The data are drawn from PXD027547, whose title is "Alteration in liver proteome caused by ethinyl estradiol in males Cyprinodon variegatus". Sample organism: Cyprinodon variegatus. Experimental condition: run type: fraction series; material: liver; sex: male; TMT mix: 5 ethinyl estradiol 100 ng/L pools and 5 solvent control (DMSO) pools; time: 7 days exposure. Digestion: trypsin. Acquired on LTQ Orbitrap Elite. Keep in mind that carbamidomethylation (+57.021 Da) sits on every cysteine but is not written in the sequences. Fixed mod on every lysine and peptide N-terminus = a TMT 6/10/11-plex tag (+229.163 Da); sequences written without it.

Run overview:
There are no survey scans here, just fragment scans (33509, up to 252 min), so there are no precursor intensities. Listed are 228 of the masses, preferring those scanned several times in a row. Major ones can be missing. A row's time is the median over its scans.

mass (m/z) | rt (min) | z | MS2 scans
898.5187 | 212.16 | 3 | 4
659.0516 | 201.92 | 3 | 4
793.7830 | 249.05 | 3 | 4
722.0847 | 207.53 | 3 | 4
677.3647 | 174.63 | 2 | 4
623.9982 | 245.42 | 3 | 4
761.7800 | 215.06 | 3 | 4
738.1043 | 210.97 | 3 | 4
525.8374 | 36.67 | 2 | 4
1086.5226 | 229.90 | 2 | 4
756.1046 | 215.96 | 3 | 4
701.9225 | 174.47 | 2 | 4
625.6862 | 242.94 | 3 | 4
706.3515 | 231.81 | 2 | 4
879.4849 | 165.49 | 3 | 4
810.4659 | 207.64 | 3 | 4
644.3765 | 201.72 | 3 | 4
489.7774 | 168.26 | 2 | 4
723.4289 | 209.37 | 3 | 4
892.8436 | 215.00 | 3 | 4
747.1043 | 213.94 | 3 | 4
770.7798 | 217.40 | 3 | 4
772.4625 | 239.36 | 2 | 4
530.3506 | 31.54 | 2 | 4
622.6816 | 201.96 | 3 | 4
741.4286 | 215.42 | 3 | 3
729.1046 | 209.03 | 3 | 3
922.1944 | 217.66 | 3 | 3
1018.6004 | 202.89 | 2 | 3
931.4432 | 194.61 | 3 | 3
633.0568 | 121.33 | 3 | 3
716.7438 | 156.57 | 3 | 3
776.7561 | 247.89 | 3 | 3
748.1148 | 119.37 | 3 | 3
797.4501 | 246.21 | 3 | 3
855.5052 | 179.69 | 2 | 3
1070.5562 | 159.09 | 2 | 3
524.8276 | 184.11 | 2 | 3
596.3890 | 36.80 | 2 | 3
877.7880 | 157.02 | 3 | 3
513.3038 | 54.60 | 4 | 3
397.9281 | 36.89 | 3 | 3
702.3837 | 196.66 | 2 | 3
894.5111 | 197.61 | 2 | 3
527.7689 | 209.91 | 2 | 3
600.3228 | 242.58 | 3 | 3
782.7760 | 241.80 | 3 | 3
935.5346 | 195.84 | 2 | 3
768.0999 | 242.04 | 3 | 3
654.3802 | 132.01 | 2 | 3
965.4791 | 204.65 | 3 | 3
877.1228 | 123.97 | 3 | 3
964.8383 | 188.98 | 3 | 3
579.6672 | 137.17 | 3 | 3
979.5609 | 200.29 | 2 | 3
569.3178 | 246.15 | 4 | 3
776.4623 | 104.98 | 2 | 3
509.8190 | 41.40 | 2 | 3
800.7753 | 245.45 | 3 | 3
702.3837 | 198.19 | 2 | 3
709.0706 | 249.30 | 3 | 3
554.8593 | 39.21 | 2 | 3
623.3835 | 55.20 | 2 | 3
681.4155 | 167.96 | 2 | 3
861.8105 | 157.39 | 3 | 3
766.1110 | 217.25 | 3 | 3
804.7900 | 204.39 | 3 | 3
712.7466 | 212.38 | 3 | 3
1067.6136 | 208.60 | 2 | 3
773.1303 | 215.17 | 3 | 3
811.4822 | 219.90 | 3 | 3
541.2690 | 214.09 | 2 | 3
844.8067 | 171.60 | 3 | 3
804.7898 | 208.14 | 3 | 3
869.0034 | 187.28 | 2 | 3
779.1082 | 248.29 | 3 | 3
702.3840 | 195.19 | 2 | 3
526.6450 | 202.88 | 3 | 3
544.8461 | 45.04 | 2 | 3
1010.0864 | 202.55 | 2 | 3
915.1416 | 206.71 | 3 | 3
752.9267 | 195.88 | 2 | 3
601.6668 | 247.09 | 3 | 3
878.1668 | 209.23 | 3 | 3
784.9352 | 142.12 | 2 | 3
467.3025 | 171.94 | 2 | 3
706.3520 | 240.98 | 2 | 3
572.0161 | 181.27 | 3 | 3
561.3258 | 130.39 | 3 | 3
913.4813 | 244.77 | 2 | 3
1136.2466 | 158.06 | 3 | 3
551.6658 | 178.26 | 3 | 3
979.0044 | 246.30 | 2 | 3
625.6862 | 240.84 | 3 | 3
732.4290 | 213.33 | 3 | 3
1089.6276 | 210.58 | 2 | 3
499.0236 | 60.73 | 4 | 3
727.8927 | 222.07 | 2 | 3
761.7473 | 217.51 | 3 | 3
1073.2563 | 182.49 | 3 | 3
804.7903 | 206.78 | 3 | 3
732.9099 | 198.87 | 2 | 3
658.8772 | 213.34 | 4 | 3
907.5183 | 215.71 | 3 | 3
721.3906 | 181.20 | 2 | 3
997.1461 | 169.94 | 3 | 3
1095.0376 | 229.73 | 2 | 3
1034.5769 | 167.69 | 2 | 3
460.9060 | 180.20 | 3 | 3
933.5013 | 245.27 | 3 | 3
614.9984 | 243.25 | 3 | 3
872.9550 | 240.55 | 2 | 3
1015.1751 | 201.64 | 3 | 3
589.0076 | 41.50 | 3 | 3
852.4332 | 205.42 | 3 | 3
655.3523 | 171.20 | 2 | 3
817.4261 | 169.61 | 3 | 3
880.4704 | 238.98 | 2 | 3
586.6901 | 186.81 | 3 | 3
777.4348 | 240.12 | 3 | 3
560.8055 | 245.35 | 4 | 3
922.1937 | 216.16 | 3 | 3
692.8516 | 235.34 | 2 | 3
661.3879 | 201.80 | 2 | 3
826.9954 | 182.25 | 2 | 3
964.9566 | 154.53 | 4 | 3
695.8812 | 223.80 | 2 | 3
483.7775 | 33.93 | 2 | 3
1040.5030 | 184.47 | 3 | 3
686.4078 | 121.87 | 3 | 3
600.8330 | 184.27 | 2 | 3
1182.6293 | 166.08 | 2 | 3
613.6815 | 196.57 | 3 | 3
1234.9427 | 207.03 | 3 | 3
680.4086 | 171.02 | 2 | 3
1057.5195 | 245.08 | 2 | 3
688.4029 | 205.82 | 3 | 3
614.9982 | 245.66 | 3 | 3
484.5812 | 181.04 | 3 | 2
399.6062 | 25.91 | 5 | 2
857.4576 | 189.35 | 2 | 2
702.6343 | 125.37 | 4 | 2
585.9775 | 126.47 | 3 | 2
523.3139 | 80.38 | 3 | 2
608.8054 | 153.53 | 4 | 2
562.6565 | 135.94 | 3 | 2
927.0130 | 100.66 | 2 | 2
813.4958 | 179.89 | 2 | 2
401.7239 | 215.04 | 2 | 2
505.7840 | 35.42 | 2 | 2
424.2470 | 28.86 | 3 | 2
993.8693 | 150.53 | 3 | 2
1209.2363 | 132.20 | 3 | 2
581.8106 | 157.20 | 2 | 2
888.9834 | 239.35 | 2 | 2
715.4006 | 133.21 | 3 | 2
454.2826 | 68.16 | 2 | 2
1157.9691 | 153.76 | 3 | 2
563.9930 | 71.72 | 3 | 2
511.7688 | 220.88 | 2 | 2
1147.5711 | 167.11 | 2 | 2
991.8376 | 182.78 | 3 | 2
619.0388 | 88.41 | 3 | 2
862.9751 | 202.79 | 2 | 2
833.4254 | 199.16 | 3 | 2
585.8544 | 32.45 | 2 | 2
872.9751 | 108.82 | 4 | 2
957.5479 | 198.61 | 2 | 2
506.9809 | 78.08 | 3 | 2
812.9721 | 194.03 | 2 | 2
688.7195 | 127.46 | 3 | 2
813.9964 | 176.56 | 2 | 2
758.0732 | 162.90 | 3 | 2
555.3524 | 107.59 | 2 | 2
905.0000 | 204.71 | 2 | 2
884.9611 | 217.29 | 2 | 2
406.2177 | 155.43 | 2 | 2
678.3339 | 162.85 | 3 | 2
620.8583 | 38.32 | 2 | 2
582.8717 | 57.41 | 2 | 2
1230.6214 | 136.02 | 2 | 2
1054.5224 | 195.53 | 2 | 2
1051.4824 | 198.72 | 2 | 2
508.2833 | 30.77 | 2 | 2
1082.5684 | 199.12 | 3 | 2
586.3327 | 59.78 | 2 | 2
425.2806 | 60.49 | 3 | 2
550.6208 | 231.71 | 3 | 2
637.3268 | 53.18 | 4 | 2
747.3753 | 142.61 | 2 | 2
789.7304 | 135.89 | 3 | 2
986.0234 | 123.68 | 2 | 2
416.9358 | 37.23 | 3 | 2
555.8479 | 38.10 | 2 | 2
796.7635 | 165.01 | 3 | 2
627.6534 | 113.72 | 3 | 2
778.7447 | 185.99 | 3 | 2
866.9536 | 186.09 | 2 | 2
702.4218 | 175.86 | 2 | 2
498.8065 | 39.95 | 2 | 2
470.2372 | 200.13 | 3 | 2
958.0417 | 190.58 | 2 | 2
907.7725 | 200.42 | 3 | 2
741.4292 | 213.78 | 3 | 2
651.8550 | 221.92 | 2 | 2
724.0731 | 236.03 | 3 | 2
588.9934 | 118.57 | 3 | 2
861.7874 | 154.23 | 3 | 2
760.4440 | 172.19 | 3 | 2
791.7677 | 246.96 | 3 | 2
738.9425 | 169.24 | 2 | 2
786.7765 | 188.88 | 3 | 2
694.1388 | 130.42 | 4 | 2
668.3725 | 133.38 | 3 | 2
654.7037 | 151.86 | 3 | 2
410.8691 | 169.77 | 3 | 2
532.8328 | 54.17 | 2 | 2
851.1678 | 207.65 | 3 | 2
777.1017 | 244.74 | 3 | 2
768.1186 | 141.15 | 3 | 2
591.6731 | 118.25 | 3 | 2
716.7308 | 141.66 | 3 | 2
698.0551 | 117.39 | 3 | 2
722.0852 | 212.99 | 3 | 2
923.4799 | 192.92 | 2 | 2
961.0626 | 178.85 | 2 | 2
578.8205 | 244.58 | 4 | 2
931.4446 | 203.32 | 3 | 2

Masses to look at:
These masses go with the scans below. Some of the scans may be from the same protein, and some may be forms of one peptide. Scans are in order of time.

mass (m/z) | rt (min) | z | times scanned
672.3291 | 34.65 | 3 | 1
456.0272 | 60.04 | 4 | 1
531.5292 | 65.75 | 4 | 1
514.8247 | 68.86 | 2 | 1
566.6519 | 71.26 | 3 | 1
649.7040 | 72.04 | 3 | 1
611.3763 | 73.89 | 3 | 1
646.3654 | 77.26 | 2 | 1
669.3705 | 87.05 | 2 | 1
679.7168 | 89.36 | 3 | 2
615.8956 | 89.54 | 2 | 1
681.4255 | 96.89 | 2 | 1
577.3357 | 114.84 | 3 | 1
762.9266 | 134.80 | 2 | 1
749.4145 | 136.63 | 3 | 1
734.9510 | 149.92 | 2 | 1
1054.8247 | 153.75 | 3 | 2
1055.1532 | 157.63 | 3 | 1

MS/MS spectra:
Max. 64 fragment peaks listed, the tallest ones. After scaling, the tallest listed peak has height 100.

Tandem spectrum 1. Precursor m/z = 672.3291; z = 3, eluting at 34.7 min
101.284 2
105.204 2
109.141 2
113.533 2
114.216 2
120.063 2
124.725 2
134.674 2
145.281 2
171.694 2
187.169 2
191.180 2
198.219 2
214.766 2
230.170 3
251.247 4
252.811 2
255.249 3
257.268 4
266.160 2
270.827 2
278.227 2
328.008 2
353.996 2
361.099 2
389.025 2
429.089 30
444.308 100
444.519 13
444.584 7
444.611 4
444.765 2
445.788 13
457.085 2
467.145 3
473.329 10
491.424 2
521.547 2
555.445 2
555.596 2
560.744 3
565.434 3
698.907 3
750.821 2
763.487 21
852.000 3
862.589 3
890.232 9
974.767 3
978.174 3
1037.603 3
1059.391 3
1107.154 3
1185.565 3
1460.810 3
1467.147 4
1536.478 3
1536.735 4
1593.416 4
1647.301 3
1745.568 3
Marked peaks: -
Candidate sequences: none found

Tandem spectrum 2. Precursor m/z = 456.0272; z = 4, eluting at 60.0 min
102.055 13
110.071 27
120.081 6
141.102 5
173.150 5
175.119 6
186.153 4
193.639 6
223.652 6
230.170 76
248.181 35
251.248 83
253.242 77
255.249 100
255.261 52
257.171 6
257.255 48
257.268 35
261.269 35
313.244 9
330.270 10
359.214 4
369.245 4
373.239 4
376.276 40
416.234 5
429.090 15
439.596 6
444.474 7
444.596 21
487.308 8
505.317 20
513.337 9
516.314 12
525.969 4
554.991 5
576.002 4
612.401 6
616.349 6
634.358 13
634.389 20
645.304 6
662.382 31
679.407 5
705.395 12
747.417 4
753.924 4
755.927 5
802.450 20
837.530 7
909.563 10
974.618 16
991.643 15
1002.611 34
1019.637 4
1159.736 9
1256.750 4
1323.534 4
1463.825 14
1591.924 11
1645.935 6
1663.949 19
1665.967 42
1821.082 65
Marked peaks: 102.06 [immonium E]; 120.08 [immonium F]; 193.64 [b1++]; 230.17 [cleaved tag]; 376.28 [y1]; 439.60 [b7+++]; 487.31 [y2-H2O]; 505.32 [y2]; 516.31 [b2-NH3]; 616.35 [y3-H2O]; 634.36 [y3]; 634.39 [a3]; 662.38 [b3]; 705.40 [y4]; 802.45 [y5]; 991.64 [a4]; 1002.61 [b4-NH3]; 1019.64 [b4]; 1821.08 [prec]
Candidate sequences: {"RFEKPAEEK": 0.99}
Protein: SERPINE1 mRNA binding protein 1b (A0A3Q2CMB7)

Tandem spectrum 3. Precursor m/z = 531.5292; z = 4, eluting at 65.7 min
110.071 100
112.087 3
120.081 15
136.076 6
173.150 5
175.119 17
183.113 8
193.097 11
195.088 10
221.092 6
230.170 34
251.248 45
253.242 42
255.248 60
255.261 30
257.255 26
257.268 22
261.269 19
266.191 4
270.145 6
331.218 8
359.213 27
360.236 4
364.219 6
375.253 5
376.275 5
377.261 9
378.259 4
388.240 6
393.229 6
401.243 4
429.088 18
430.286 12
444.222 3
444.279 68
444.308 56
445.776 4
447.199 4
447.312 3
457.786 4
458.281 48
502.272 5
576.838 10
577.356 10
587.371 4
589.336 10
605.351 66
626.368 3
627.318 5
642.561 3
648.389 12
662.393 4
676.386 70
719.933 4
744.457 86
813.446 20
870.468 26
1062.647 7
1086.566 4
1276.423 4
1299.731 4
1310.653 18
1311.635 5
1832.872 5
Marked peaks: 110.07 [immonium H]; 112.09 [immonium R-NH3]; 120.08 [immonium F]; 136.08 [immonium Y]; 175.12 [y1]; 193.10 [int GY-CO]; 195.09 [int HG]; 221.09 [int GY]; 230.17 [cleaved tag]; 331.22 [a1]; 359.21 [b1]; 364.22 [y4-NH3++]; 430.29 [a2]; 458.28 [b2]; 502.27 [y7++]; 577.36 [a3]; 605.35 [b3]; 627.32 [y9++]; 648.39 [a4]; 676.39 [b4]; 744.46 [y4]; 813.45 [b5]; 870.47 [b6]; 1310.65 [y10]
Candidate sequences: {"EVFAHGYSSGDPDKR": 0.99}
Protein: Glutathione S-transferase 3, mitochondrial (A0A3Q2DYN7)

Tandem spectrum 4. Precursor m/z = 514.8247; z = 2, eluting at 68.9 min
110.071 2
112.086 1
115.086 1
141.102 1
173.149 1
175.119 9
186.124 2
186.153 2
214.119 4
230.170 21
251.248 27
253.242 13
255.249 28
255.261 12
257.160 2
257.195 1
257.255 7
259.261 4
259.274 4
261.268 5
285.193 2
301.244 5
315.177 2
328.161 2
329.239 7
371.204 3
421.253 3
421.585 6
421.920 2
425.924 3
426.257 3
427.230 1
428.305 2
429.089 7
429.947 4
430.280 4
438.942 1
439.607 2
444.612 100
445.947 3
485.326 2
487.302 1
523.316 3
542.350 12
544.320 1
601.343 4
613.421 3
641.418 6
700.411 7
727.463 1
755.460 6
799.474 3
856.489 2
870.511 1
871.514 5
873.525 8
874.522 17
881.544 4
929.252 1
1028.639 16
Marked peaks: 112.09 [immonium R-NH3]; 175.12 [y1]; 230.17 [cleaved tag]; 257.16 [y2-NH3]; 301.24 [a1]; 329.24 [b1]; 371.20 [y3-NH3]; 428.31 [b2]; 485.33 [b3]; 487.30 [y4]; 542.35 [b4]; 544.32 [y5]; 601.34 [y6]; 613.42 [a5]; 641.42 [b5]; 700.41 [y7]; 727.46 [a6]; 755.46 [b6]; 1028.64 [prec]
Candidate sequences: {"VVGGVNVR": 0.99}
Protein: pancreatic elastase II (A0A3Q2DT34)

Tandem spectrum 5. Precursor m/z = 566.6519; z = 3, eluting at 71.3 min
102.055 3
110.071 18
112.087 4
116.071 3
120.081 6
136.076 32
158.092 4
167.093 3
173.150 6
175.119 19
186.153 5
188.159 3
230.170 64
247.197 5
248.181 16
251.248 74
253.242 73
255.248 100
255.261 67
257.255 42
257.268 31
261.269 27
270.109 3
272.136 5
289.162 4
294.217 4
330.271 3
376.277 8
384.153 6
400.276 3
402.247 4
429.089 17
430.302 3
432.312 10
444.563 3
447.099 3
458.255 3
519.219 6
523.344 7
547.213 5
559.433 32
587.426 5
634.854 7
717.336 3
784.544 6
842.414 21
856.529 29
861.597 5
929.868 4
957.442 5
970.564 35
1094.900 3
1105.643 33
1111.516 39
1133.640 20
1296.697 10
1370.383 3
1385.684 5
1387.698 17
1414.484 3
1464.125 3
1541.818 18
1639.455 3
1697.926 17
Marked peaks: 112.09 [immonium R-NH3]; 136.08 [immonium Y]; 158.09 [y1-NH3]; 175.12 [y1]; 230.17 [cleaved tag]; 270.11 [int PGD]; 272.14 [y2-NH3]; 289.16 [y2]; 294.22 [b1++]; 384.15 [int PGDN]; 402.25 [y3]; 547.21 [int PGDNY]; 559.43 [a1]; 587.43 [b1]; 842.41 [y6]; 856.53 [b4]; 957.44 [y7]; 970.56 [b5]; 1105.64 [a6]; 1111.52 [y9]; 1133.64 [b6]; 1296.70 [b7]; 1697.93 [prec]
Candidate sequences: {"KPGDNYYLNR": 0.99}
Protein: phenylalanine--tRNA ligase (A0A3Q2DZ81)

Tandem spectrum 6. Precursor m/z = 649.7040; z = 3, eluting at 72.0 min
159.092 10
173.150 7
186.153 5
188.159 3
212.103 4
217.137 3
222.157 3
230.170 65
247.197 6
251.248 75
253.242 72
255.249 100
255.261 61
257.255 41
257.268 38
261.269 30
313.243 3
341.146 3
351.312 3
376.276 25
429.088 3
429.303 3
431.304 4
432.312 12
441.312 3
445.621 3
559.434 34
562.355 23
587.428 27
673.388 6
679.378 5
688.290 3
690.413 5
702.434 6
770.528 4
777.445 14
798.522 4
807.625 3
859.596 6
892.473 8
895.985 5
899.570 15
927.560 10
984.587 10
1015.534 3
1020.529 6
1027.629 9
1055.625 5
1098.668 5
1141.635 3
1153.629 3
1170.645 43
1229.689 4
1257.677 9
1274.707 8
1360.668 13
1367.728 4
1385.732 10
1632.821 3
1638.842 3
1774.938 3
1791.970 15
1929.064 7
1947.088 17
Marked peaks: 159.09 [immonium W]; 230.17 [cleaved tag]; 341.15 [int PNE]; 376.28 [y1]; 559.43 [a1]; 562.36 [y2]; 587.43 [b1]; 673.39 [y3-NH3]; 690.41 [y3]; 770.53 [a3]; 777.45 [y4]; 798.52 [b3]; 892.47 [y5]; 899.57 [a4]; 927.56 [b4]; 984.59 [b5]; 1020.53 [y7]; 1027.63 [a6]; 1055.63 [b6]; 1153.63 [b7-NH3]; 1170.65 [b7]; 1229.69 [a8]; 1257.68 [b8]; 1360.67 [y10]; 1367.73 [b9-H2O]; 1385.73 [b9]; 1947.09 [prec]
Candidate sequences: {"KPNEGADSQWK": 0.99}
Protein: SERPINE1 mRNA binding protein 1b (A0A3Q2CMB7)

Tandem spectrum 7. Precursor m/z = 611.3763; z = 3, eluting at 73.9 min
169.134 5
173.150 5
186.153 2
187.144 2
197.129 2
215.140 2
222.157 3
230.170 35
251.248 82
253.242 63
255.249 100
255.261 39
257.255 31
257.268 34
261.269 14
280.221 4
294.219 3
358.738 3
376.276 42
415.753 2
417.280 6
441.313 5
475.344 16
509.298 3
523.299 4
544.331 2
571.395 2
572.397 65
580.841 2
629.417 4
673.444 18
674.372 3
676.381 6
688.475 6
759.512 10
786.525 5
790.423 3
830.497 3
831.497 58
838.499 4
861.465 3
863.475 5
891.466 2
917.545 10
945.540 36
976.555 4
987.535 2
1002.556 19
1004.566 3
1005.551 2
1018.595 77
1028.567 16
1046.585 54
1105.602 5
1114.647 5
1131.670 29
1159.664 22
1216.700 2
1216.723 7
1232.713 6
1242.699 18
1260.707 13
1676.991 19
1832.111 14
Marked peaks: 230.17 [cleaved tag]; 294.22 [b1++]; 358.74 [b2++]; 376.28 [y1]; 475.34 [y2]; 572.40 [y3]; 673.44 [y4]; 688.48 [a2]; 786.53 [y5]; 831.50 [b3]; 917.55 [a4]; 945.54 [b4]; 1018.60 [a5]; 1046.59 [b5]; 1131.67 [a6]; 1159.66 [b6]; 1242.70 [b7-H2O]; 1832.11 [prec]
Candidate sequences: {"KEDNTLTPVK": 0.99}
Protein: Paraoxonase (A0A3Q2CMZ6)

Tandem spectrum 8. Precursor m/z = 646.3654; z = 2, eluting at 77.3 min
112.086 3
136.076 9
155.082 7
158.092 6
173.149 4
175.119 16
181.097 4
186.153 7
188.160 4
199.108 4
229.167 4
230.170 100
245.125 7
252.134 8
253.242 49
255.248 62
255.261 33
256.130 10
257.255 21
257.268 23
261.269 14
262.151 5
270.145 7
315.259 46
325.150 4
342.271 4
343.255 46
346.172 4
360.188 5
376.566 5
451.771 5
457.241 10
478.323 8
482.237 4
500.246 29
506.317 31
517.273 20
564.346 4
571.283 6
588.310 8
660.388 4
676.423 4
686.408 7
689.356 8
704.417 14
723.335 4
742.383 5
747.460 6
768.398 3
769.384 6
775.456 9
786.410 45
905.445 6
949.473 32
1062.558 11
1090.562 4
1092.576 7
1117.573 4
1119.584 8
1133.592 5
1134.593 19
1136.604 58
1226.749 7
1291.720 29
Marked peaks: 112.09 [immonium R-NH3]; 136.08 [immonium Y]; 158.09 [y1-NH3]; 175.12 [y1]; 230.17 [cleaved tag]; 245.13 [y2-NH3]; 252.13 [int PTA-H2O]; 256.13 [int PGT]; 262.15 [y2]; 270.15 [int PTA]; 315.26 [a1]; 343.26 [b1]; 346.17 [y3-NH3]; 478.32 [a2]; 500.25 [y5-NH3]; 506.32 [b2]; 517.27 [y5]; 571.28 [y6-NH3]; 588.31 [y6]; 676.42 [a4]; 686.41 [b4-H2O]; 689.36 [y7]; 704.42 [b4]; 747.46 [a5]; 768.40 [y8-H2O]; 769.38 [y8-NH3]; 775.46 [b5]; 786.41 [y8]; 949.47 [y9]; 1291.72 [prec]
Candidate sequences: {"IYPTAPGTSR": 0.99}
Protein: Cholesterol 24-hydroxylase (A0A3Q2CWE7)

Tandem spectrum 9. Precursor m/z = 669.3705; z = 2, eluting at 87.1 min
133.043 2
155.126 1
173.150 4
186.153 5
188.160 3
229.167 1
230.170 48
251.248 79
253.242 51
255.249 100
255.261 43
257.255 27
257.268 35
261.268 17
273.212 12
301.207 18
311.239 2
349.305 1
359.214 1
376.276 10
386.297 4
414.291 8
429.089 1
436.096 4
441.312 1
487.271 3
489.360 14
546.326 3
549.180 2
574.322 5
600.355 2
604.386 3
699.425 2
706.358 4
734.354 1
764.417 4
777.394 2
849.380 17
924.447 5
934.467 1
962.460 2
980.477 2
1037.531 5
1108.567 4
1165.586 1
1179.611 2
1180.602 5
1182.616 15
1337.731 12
Marked peaks: 133.04 [immonium C(cam)]; 230.17 [cleaved tag]; 273.21 [a1]; 301.21 [b1]; 376.28 [y1]; 386.30 [a2]; 414.29 [b2]; 489.36 [y2]; 546.33 [a3]; 574.32 [b3]; 604.39 [y3]; 706.36 [a4]; 734.35 [b4]; 764.42 [y4]; 849.38 [b5]; 924.45 [y5]; 934.47 [a6]; 962.46 [b6]; 1037.53 [y6]; 1337.73 [prec]
Candidate sequences: {"ALCCDLK": 0.99}
Protein: Paraoxonase (A0A3Q2CMZ6)

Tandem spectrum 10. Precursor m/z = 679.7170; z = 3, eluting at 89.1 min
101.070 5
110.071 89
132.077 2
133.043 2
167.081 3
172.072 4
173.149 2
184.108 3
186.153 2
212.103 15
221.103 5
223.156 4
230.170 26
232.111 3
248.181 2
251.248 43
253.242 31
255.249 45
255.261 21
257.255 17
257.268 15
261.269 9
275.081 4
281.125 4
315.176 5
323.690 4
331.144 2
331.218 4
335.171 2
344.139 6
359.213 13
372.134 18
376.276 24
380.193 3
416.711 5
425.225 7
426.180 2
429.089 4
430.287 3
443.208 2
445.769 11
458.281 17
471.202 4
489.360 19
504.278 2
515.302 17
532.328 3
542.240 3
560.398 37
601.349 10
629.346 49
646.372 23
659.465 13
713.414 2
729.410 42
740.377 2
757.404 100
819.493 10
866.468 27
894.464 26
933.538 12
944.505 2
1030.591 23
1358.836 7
Marked peaks: 101.07 [immonium Q]; 110.07 [immonium H]; 133.04 [immonium C(cam)]; 172.07 [int GN]; 184.11 [int PN-CO]; 212.10 [int PN]; 230.17 [cleaved tag]; 275.08 [int NC]; 331.14 [int CVA]; 331.22 [a1]; 359.21 [b1]; 372.13 [int PNC]; 376.28 [y1]; 430.29 [a2]; 458.28 [b2]; 471.20 [int PNCV]; 489.36 [y2]; 504.28 [b7++]; 515.30 [b3]; 542.24 [int PNCVA]; 560.40 [y3]; 601.35 [a4]; 629.35 [b4]; 659.47 [y4]; 729.41 [a5]; 740.38 [b5-NH3]; 757.40 [b5]; 819.49 [y5]; 866.47 [a6]; 894.46 [b6]; 933.54 [y6]; 1030.59 [y7]
Candidate sequences: {"EVGNQHLPNCVALK": 0.99}
Protein: Paraoxonase (A0A3Q2CMZ6)

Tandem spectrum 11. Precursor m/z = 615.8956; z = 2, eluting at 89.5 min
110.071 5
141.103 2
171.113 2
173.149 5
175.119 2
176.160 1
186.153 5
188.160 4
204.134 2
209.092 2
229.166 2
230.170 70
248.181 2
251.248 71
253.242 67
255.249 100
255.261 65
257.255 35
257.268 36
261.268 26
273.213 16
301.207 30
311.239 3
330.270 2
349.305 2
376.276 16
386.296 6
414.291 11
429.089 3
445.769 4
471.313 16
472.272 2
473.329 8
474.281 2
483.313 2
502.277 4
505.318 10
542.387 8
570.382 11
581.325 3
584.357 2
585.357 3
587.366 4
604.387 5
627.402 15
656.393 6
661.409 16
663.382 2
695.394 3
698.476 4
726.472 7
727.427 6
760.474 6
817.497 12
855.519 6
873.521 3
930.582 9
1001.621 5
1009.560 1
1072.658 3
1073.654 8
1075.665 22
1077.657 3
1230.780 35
Marked peaks: 230.17 [cleaved tag]; 273.21 [a1]; 301.21 [b1]; 376.28 [y1]; 386.30 [a2]; 414.29 [b2]; 471.31 [b3]; 505.32 [y2]; 542.39 [a4]; 570.38 [b4]; 587.37 [y3-NH3]; 604.39 [y3]; 627.40 [b5]; 661.41 [y4]; 698.48 [a6]; 726.47 [b6]; 760.47 [y5]; 817.50 [y6]; 855.52 [b7]; 930.58 [y7]; 1230.78 [prec]
Candidate sequences: {"ALGVGVEK": 0.99}
Protein: Deoxyribonuclease TATDN1 (A0A3Q2FE05)

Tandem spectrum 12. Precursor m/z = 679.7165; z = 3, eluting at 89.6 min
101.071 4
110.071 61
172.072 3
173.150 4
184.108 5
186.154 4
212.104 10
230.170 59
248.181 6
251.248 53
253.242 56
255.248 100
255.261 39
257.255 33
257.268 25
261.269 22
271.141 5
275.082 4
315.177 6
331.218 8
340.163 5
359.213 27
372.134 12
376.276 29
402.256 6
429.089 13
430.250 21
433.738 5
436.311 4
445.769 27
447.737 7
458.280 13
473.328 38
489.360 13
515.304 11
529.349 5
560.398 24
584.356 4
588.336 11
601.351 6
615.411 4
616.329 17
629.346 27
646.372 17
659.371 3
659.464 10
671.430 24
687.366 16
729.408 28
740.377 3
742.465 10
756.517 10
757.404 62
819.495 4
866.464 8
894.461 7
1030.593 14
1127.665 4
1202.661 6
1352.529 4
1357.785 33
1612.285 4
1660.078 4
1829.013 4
The same precursor as scan 10. Shared peaks include scan 10's b5, b6, y1, y2, y3, y4, y5 and y7.
Marked peaks: 101.07 [immonium Q]; 110.07 [immonium H]; 230.17 [cleaved tag]; 271.14 [int VGN]; 331.22 [a1]; 359.21 [b1]; 372.13 [int PNC]; 376.28 [y1]; 447.74 [b6++]; 458.28 [b2]; 489.36 [y2]; 515.30 [b3]; 560.40 [y3]; 601.35 [a4]; 629.35 [b4]; 659.46 [y4]; 729.41 [a5]; 740.38 [b5-NH3]; 757.40 [b5]; 819.50 [y5]; 866.46 [a6]; 894.46 [b6]; 1030.59 [y7]
Candidate sequences: {"EVGNQHLPNCVALK": 0.99}
Protein: Paraoxonase (A0A3Q2CMZ6)

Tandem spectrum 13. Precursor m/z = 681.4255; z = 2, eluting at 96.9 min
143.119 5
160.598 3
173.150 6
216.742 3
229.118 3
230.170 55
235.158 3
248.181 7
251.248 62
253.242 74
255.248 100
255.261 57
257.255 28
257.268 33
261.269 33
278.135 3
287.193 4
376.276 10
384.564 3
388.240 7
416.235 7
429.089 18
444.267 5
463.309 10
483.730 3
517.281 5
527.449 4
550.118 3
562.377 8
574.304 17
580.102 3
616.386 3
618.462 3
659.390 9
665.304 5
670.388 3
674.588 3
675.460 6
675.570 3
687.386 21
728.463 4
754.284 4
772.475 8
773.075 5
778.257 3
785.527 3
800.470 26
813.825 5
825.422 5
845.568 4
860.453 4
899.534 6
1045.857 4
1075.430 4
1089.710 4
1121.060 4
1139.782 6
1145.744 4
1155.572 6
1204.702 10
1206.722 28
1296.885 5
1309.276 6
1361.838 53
Marked peaks: 230.17 [cleaved tag]; 287.19 [b1]; 376.28 [y1]; 388.24 [a2]; 416.24 [b2]; 463.31 [y2]; 517.28 [b3]; 562.38 [y3]; 574.30 [b4]; 659.39 [a5]; 675.46 [y4]; 687.39 [b5]; 772.48 [a6]; 800.47 [b6]; 845.57 [y6]; 899.53 [b7]; 1361.84 [prec]
Candidate sequences: {"GETGLLVSK": 0.99}
Protein: long-chain-fatty-acid--CoA ligase (A0A3Q2E1W4)

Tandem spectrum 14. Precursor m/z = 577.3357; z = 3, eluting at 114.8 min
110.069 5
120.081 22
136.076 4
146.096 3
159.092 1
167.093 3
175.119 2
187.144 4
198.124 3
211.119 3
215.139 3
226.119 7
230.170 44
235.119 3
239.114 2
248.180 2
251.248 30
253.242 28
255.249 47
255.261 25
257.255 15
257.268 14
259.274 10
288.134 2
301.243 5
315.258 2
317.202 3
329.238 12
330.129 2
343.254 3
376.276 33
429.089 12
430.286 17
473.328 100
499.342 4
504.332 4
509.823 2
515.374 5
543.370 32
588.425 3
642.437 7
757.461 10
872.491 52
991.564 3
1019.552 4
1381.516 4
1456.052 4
Marked peaks: 120.08 [immonium F]; 187.14 [int TL-CO]; 211.12 [int TH-CO]; 215.14 [int TL]; 230.17 [cleaved tag]; 235.12 [int HP]; 239.11 [int TH]; 301.24 [a1]; 329.24 [b1]; 330.13 [int VDD]; 376.28 [y1]; 430.29 [b2]; 473.33 [y2]; 515.37 [a3]; 543.37 [b3]; 642.44 [b4]; 757.46 [b5]; 872.49 [b6]; 991.56 [a7]; 1019.55 [b7]
Candidate sequences: {"VTLVDDFTHPK": 0.99}
Protein: phenylalanine--tRNA ligase (A0A3Q2DZ81)

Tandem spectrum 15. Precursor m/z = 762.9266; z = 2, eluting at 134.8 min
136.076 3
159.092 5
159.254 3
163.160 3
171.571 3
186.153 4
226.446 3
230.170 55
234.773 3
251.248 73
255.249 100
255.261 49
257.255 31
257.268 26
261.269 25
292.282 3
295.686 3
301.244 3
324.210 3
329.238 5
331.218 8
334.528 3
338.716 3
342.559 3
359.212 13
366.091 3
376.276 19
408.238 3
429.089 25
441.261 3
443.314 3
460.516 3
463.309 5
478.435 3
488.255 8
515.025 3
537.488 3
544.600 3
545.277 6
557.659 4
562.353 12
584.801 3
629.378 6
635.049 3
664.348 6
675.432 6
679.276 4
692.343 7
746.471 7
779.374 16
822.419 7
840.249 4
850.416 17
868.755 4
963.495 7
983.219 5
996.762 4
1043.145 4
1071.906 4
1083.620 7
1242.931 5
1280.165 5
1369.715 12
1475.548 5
Marked peaks: 159.09 [immonium W]; 230.17 [cleaved tag]; 331.22 [a1]; 359.21 [b1]; 376.28 [y1]; 488.26 [b2]; 545.28 [b3]; 562.35 [y2]; 664.35 [a4]; 675.43 [y3]; 692.34 [b4]; 746.47 [y4]; 779.37 [b5]; 822.42 [a6]; 850.42 [b6]; 963.50 [b7]
Candidate sequences: {"EEGFSALWK": 0.99}
Protein: Solute carrier family 25 member 12 (A0A3Q2DDZ9)

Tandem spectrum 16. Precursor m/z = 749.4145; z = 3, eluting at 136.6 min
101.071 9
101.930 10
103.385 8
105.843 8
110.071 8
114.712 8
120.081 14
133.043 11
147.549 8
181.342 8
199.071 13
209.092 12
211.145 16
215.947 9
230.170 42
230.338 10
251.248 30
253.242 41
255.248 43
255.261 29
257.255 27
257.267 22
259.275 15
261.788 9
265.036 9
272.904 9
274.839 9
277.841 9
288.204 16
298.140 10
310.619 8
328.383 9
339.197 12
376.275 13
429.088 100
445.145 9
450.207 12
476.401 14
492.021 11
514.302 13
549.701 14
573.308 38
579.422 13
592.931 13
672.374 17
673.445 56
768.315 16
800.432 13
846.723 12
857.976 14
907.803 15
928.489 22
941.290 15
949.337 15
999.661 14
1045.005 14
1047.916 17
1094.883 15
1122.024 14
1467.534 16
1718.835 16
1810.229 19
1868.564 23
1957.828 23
Marked peaks: 101.07 [immonium Q]; 120.08 [immonium F]; 133.04 [immonium C(cam)]; 230.17 [cleaved tag]; 376.28 [y1]; 573.31 [b3]; 672.37 [b4]; 673.45 [y4]; 800.43 [b5]; 928.49 [b6]
Candidate sequences: {"VEDVQQPICFQPLSK": 0.90}
Protein: phenylalanine--tRNA ligase (A0A3Q2DZ81)

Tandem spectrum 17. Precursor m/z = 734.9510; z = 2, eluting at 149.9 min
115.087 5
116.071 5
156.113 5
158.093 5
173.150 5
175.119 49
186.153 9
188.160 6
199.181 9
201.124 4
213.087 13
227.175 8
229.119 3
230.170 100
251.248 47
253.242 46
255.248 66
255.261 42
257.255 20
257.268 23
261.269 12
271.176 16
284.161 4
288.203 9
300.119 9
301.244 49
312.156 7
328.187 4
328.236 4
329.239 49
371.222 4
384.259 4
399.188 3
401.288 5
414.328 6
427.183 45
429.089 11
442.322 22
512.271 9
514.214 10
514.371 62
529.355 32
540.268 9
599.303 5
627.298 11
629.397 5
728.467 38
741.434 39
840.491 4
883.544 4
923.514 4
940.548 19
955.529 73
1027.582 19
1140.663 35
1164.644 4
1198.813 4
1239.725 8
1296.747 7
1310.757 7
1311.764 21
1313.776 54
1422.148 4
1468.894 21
Marked peaks: 158.09 [y1-NH3]; 175.12 [y1]; 199.18 [int II-CO]; 201.12 [int LS]; 213.09 [int PD]; 227.18 [int II]; 229.12 [int DI]; 230.17 [cleaved tag]; 271.18 [y2-NH3]; 288.20 [y2]; 300.12 [int SPD]; 301.24 [a1]; 312.16 [int PDV]; 328.19 [int VDI]; 329.24 [b1]; 384.26 [y3-NH3]; 399.19 [int SPDV]; 401.29 [y3]; 414.33 [a2]; 427.18 [int PDVD]; 442.32 [b2]; 514.37 [y4]; 529.36 [b3]; 540.27 [int PDVDI]; 629.40 [y5]; 728.47 [y6]; 741.43 [b5]; 923.51 [y8-NH3]; 940.55 [y8]; 955.53 [b7]; 1027.58 [y9]; 1140.66 [y10]; 1468.89 [prec]
Candidate sequences: {"VLSPDVDIILR": 0.99}
Protein: Palmitoyl-protein thioesterase ABHD10, mitochondrial (A0A3Q2DA43)

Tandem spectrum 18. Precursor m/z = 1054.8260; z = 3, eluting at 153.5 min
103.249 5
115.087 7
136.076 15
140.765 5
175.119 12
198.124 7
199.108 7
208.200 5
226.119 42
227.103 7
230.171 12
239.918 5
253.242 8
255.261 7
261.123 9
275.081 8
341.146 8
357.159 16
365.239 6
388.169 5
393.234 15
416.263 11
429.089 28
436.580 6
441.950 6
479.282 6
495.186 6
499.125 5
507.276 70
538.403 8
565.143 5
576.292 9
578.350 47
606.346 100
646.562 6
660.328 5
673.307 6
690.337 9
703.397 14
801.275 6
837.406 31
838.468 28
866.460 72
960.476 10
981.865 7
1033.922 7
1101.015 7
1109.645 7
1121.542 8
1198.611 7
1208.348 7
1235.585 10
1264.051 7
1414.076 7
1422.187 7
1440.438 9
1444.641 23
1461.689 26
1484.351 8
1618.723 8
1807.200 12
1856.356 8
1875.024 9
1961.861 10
Marked peaks: 136.08 [immonium Y]; 175.12 [y1]; 198.12 [int PQ-CO]; 199.11 [int PE-CO]; 226.12 [int PQ]; 227.10 [int PE]; 230.17 [cleaved tag]; 261.12 [int PY]; 275.08 [int NC]; 341.15 [int PEN]; 357.16 [int PQM]; 365.24 [a1]; 393.23 [b1]; 416.26 [y3]; 479.28 [a2]; 507.28 [b2]; 576.29 [y4]; 578.35 [a3]; 606.35 [b3]; 673.31 [y5-NH3]; 690.34 [y5]; 703.40 [b4]; 837.41 [y6]; 838.47 [a5]; 866.46 [b5]; 1121.54 [y9]; 1235.59 [y10]; 1444.64 [y12-NH3]; 1461.69 [y12]
Candidate sequences: {"YNVPYPQMYSNDPENGNIFNCIQR": 0.99}
Protein: Glutathione S-transferase 3, mitochondrial (A0A3Q2DYN7)

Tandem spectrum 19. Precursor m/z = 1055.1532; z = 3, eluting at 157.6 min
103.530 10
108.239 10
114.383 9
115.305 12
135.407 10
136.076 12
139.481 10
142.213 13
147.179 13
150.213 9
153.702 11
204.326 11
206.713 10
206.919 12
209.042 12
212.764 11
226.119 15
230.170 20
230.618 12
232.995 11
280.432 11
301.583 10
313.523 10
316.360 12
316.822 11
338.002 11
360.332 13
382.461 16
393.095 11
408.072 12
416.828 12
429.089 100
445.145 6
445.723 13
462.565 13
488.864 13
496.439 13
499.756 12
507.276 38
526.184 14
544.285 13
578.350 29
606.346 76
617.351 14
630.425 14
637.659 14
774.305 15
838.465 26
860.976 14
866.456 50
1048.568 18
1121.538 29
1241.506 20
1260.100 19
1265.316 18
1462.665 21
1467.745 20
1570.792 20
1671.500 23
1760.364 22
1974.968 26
Against scan 18, the neutral mass is about 0.98 Da heavier. Shared peaks include that scan's b2, b3, b5 and y9. Shifted by that mass: scan 18's y12 to 1462.67.
Marked peaks: 136.08 [immonium Y]; 230.17 [cleaved tag]; 507.28 [b2]; 578.35 [a3]; 606.35 [b3]; 838.47 [a5]; 866.46 [b5]; 1121.54 [y9]; 1462.67 [y12]
Candidate sequences: {"YNVPYPQMYSNDPEN[Deamidated]GNIFNCIQR": 0.60}
Protein: Glutathione S-transferase 3, mitochondrial (A0A3Q2DYN7), if the peptide is right

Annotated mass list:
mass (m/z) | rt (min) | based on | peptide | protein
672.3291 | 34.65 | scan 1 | unassigned | -
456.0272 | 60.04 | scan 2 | RFEKPAEEK | SERPINE1 mRNA binding protein 1b (A0A3Q2CMB7)
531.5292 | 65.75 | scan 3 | EVFAHGYSSGDPDKR | Glutathione S-transferase 3, mitochondrial (A0A3Q2DYN7)
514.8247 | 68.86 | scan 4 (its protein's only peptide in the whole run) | VVGGVNVR | pancreatic elastase II (A0A3Q2DT34) (rests on one peptide)
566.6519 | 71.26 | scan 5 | KPGDNYYLNR | phenylalanine--tRNA ligase (A0A3Q2DZ81)
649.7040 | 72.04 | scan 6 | KPNEGADSQWK | SERPINE1 mRNA binding protein 1b (A0A3Q2CMB7)
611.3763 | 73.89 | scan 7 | KEDNTLTPVK | Paraoxonase (A0A3Q2CMZ6)
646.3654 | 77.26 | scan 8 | IYPTAPGTSR | Cholesterol 24-hydroxylase (A0A3Q2CWE7)
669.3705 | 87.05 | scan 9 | ALCCDLK | Paraoxonase (A0A3Q2CMZ6)
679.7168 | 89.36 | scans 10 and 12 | EVGNQHLPNCVALK | Paraoxonase (A0A3Q2CMZ6)
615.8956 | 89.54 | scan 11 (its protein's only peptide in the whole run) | ALGVGVEK | Deoxyribonuclease TATDN1 (A0A3Q2FE05) (rests on one peptide)
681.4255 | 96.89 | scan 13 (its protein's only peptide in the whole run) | GETGLLVSK | long-chain-fatty-acid--CoA ligase (A0A3Q2E1W4) (rests on one peptide)
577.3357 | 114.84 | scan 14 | VTLVDDFTHPK | phenylalanine--tRNA ligase (A0A3Q2DZ81)
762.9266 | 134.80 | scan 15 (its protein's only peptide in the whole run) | EEGFSALWK | Solute carrier family 25 member 12 (A0A3Q2DDZ9) (rests on one peptide)
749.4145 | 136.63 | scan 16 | VEDVQQPICFQPLSK | phenylalanine--tRNA ligase (A0A3Q2DZ81)
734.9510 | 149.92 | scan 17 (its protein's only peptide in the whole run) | VLSPDVDIILR | Palmitoyl-protein thioesterase ABHD10, mitochondrial (A0A3Q2DA43) (rests on one peptide)
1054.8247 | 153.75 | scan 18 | YNVPYPQMYSNDPENGNIFNCIQR | Glutathione S-transferase 3, mitochondrial (A0A3Q2DYN7)
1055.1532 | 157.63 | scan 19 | YNVPYPQMYSNDPEN[Deamidated]GNIFNCIQR (uncertain) | Glutathione S-transferase 3, mitochondrial (A0A3Q2DYN7), if the peptide is right

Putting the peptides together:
- Scans 2 and 6: 2 peptides of SERPINE1 mRNA binding protein 1b (A0A3Q2CMB7). These scans cover residues 127-135 and 278-288 of its 416 residues.
- Scans 3 and 18: 2 peptides of Glutathione S-transferase 3, mitochondrial (A0A3Q2DYN7). These scans cover residues 36-59 and 98-112 of its 153 residues. Scan 19 may belong here too.
- Scans 5, 14 and 16: 3 peptides of phenylalanine--tRNA ligase (A0A3Q2DZ81). These scans cover residues 142-151, 349-363 and 399-409 of its 409 residues.
- Scans 7, 9, 10 and 12: 3 peptides of Paraoxonase (A0A3Q2CMZ6). These scans cover residues 34-47, 250-259 and 349-355 of its 355 residues.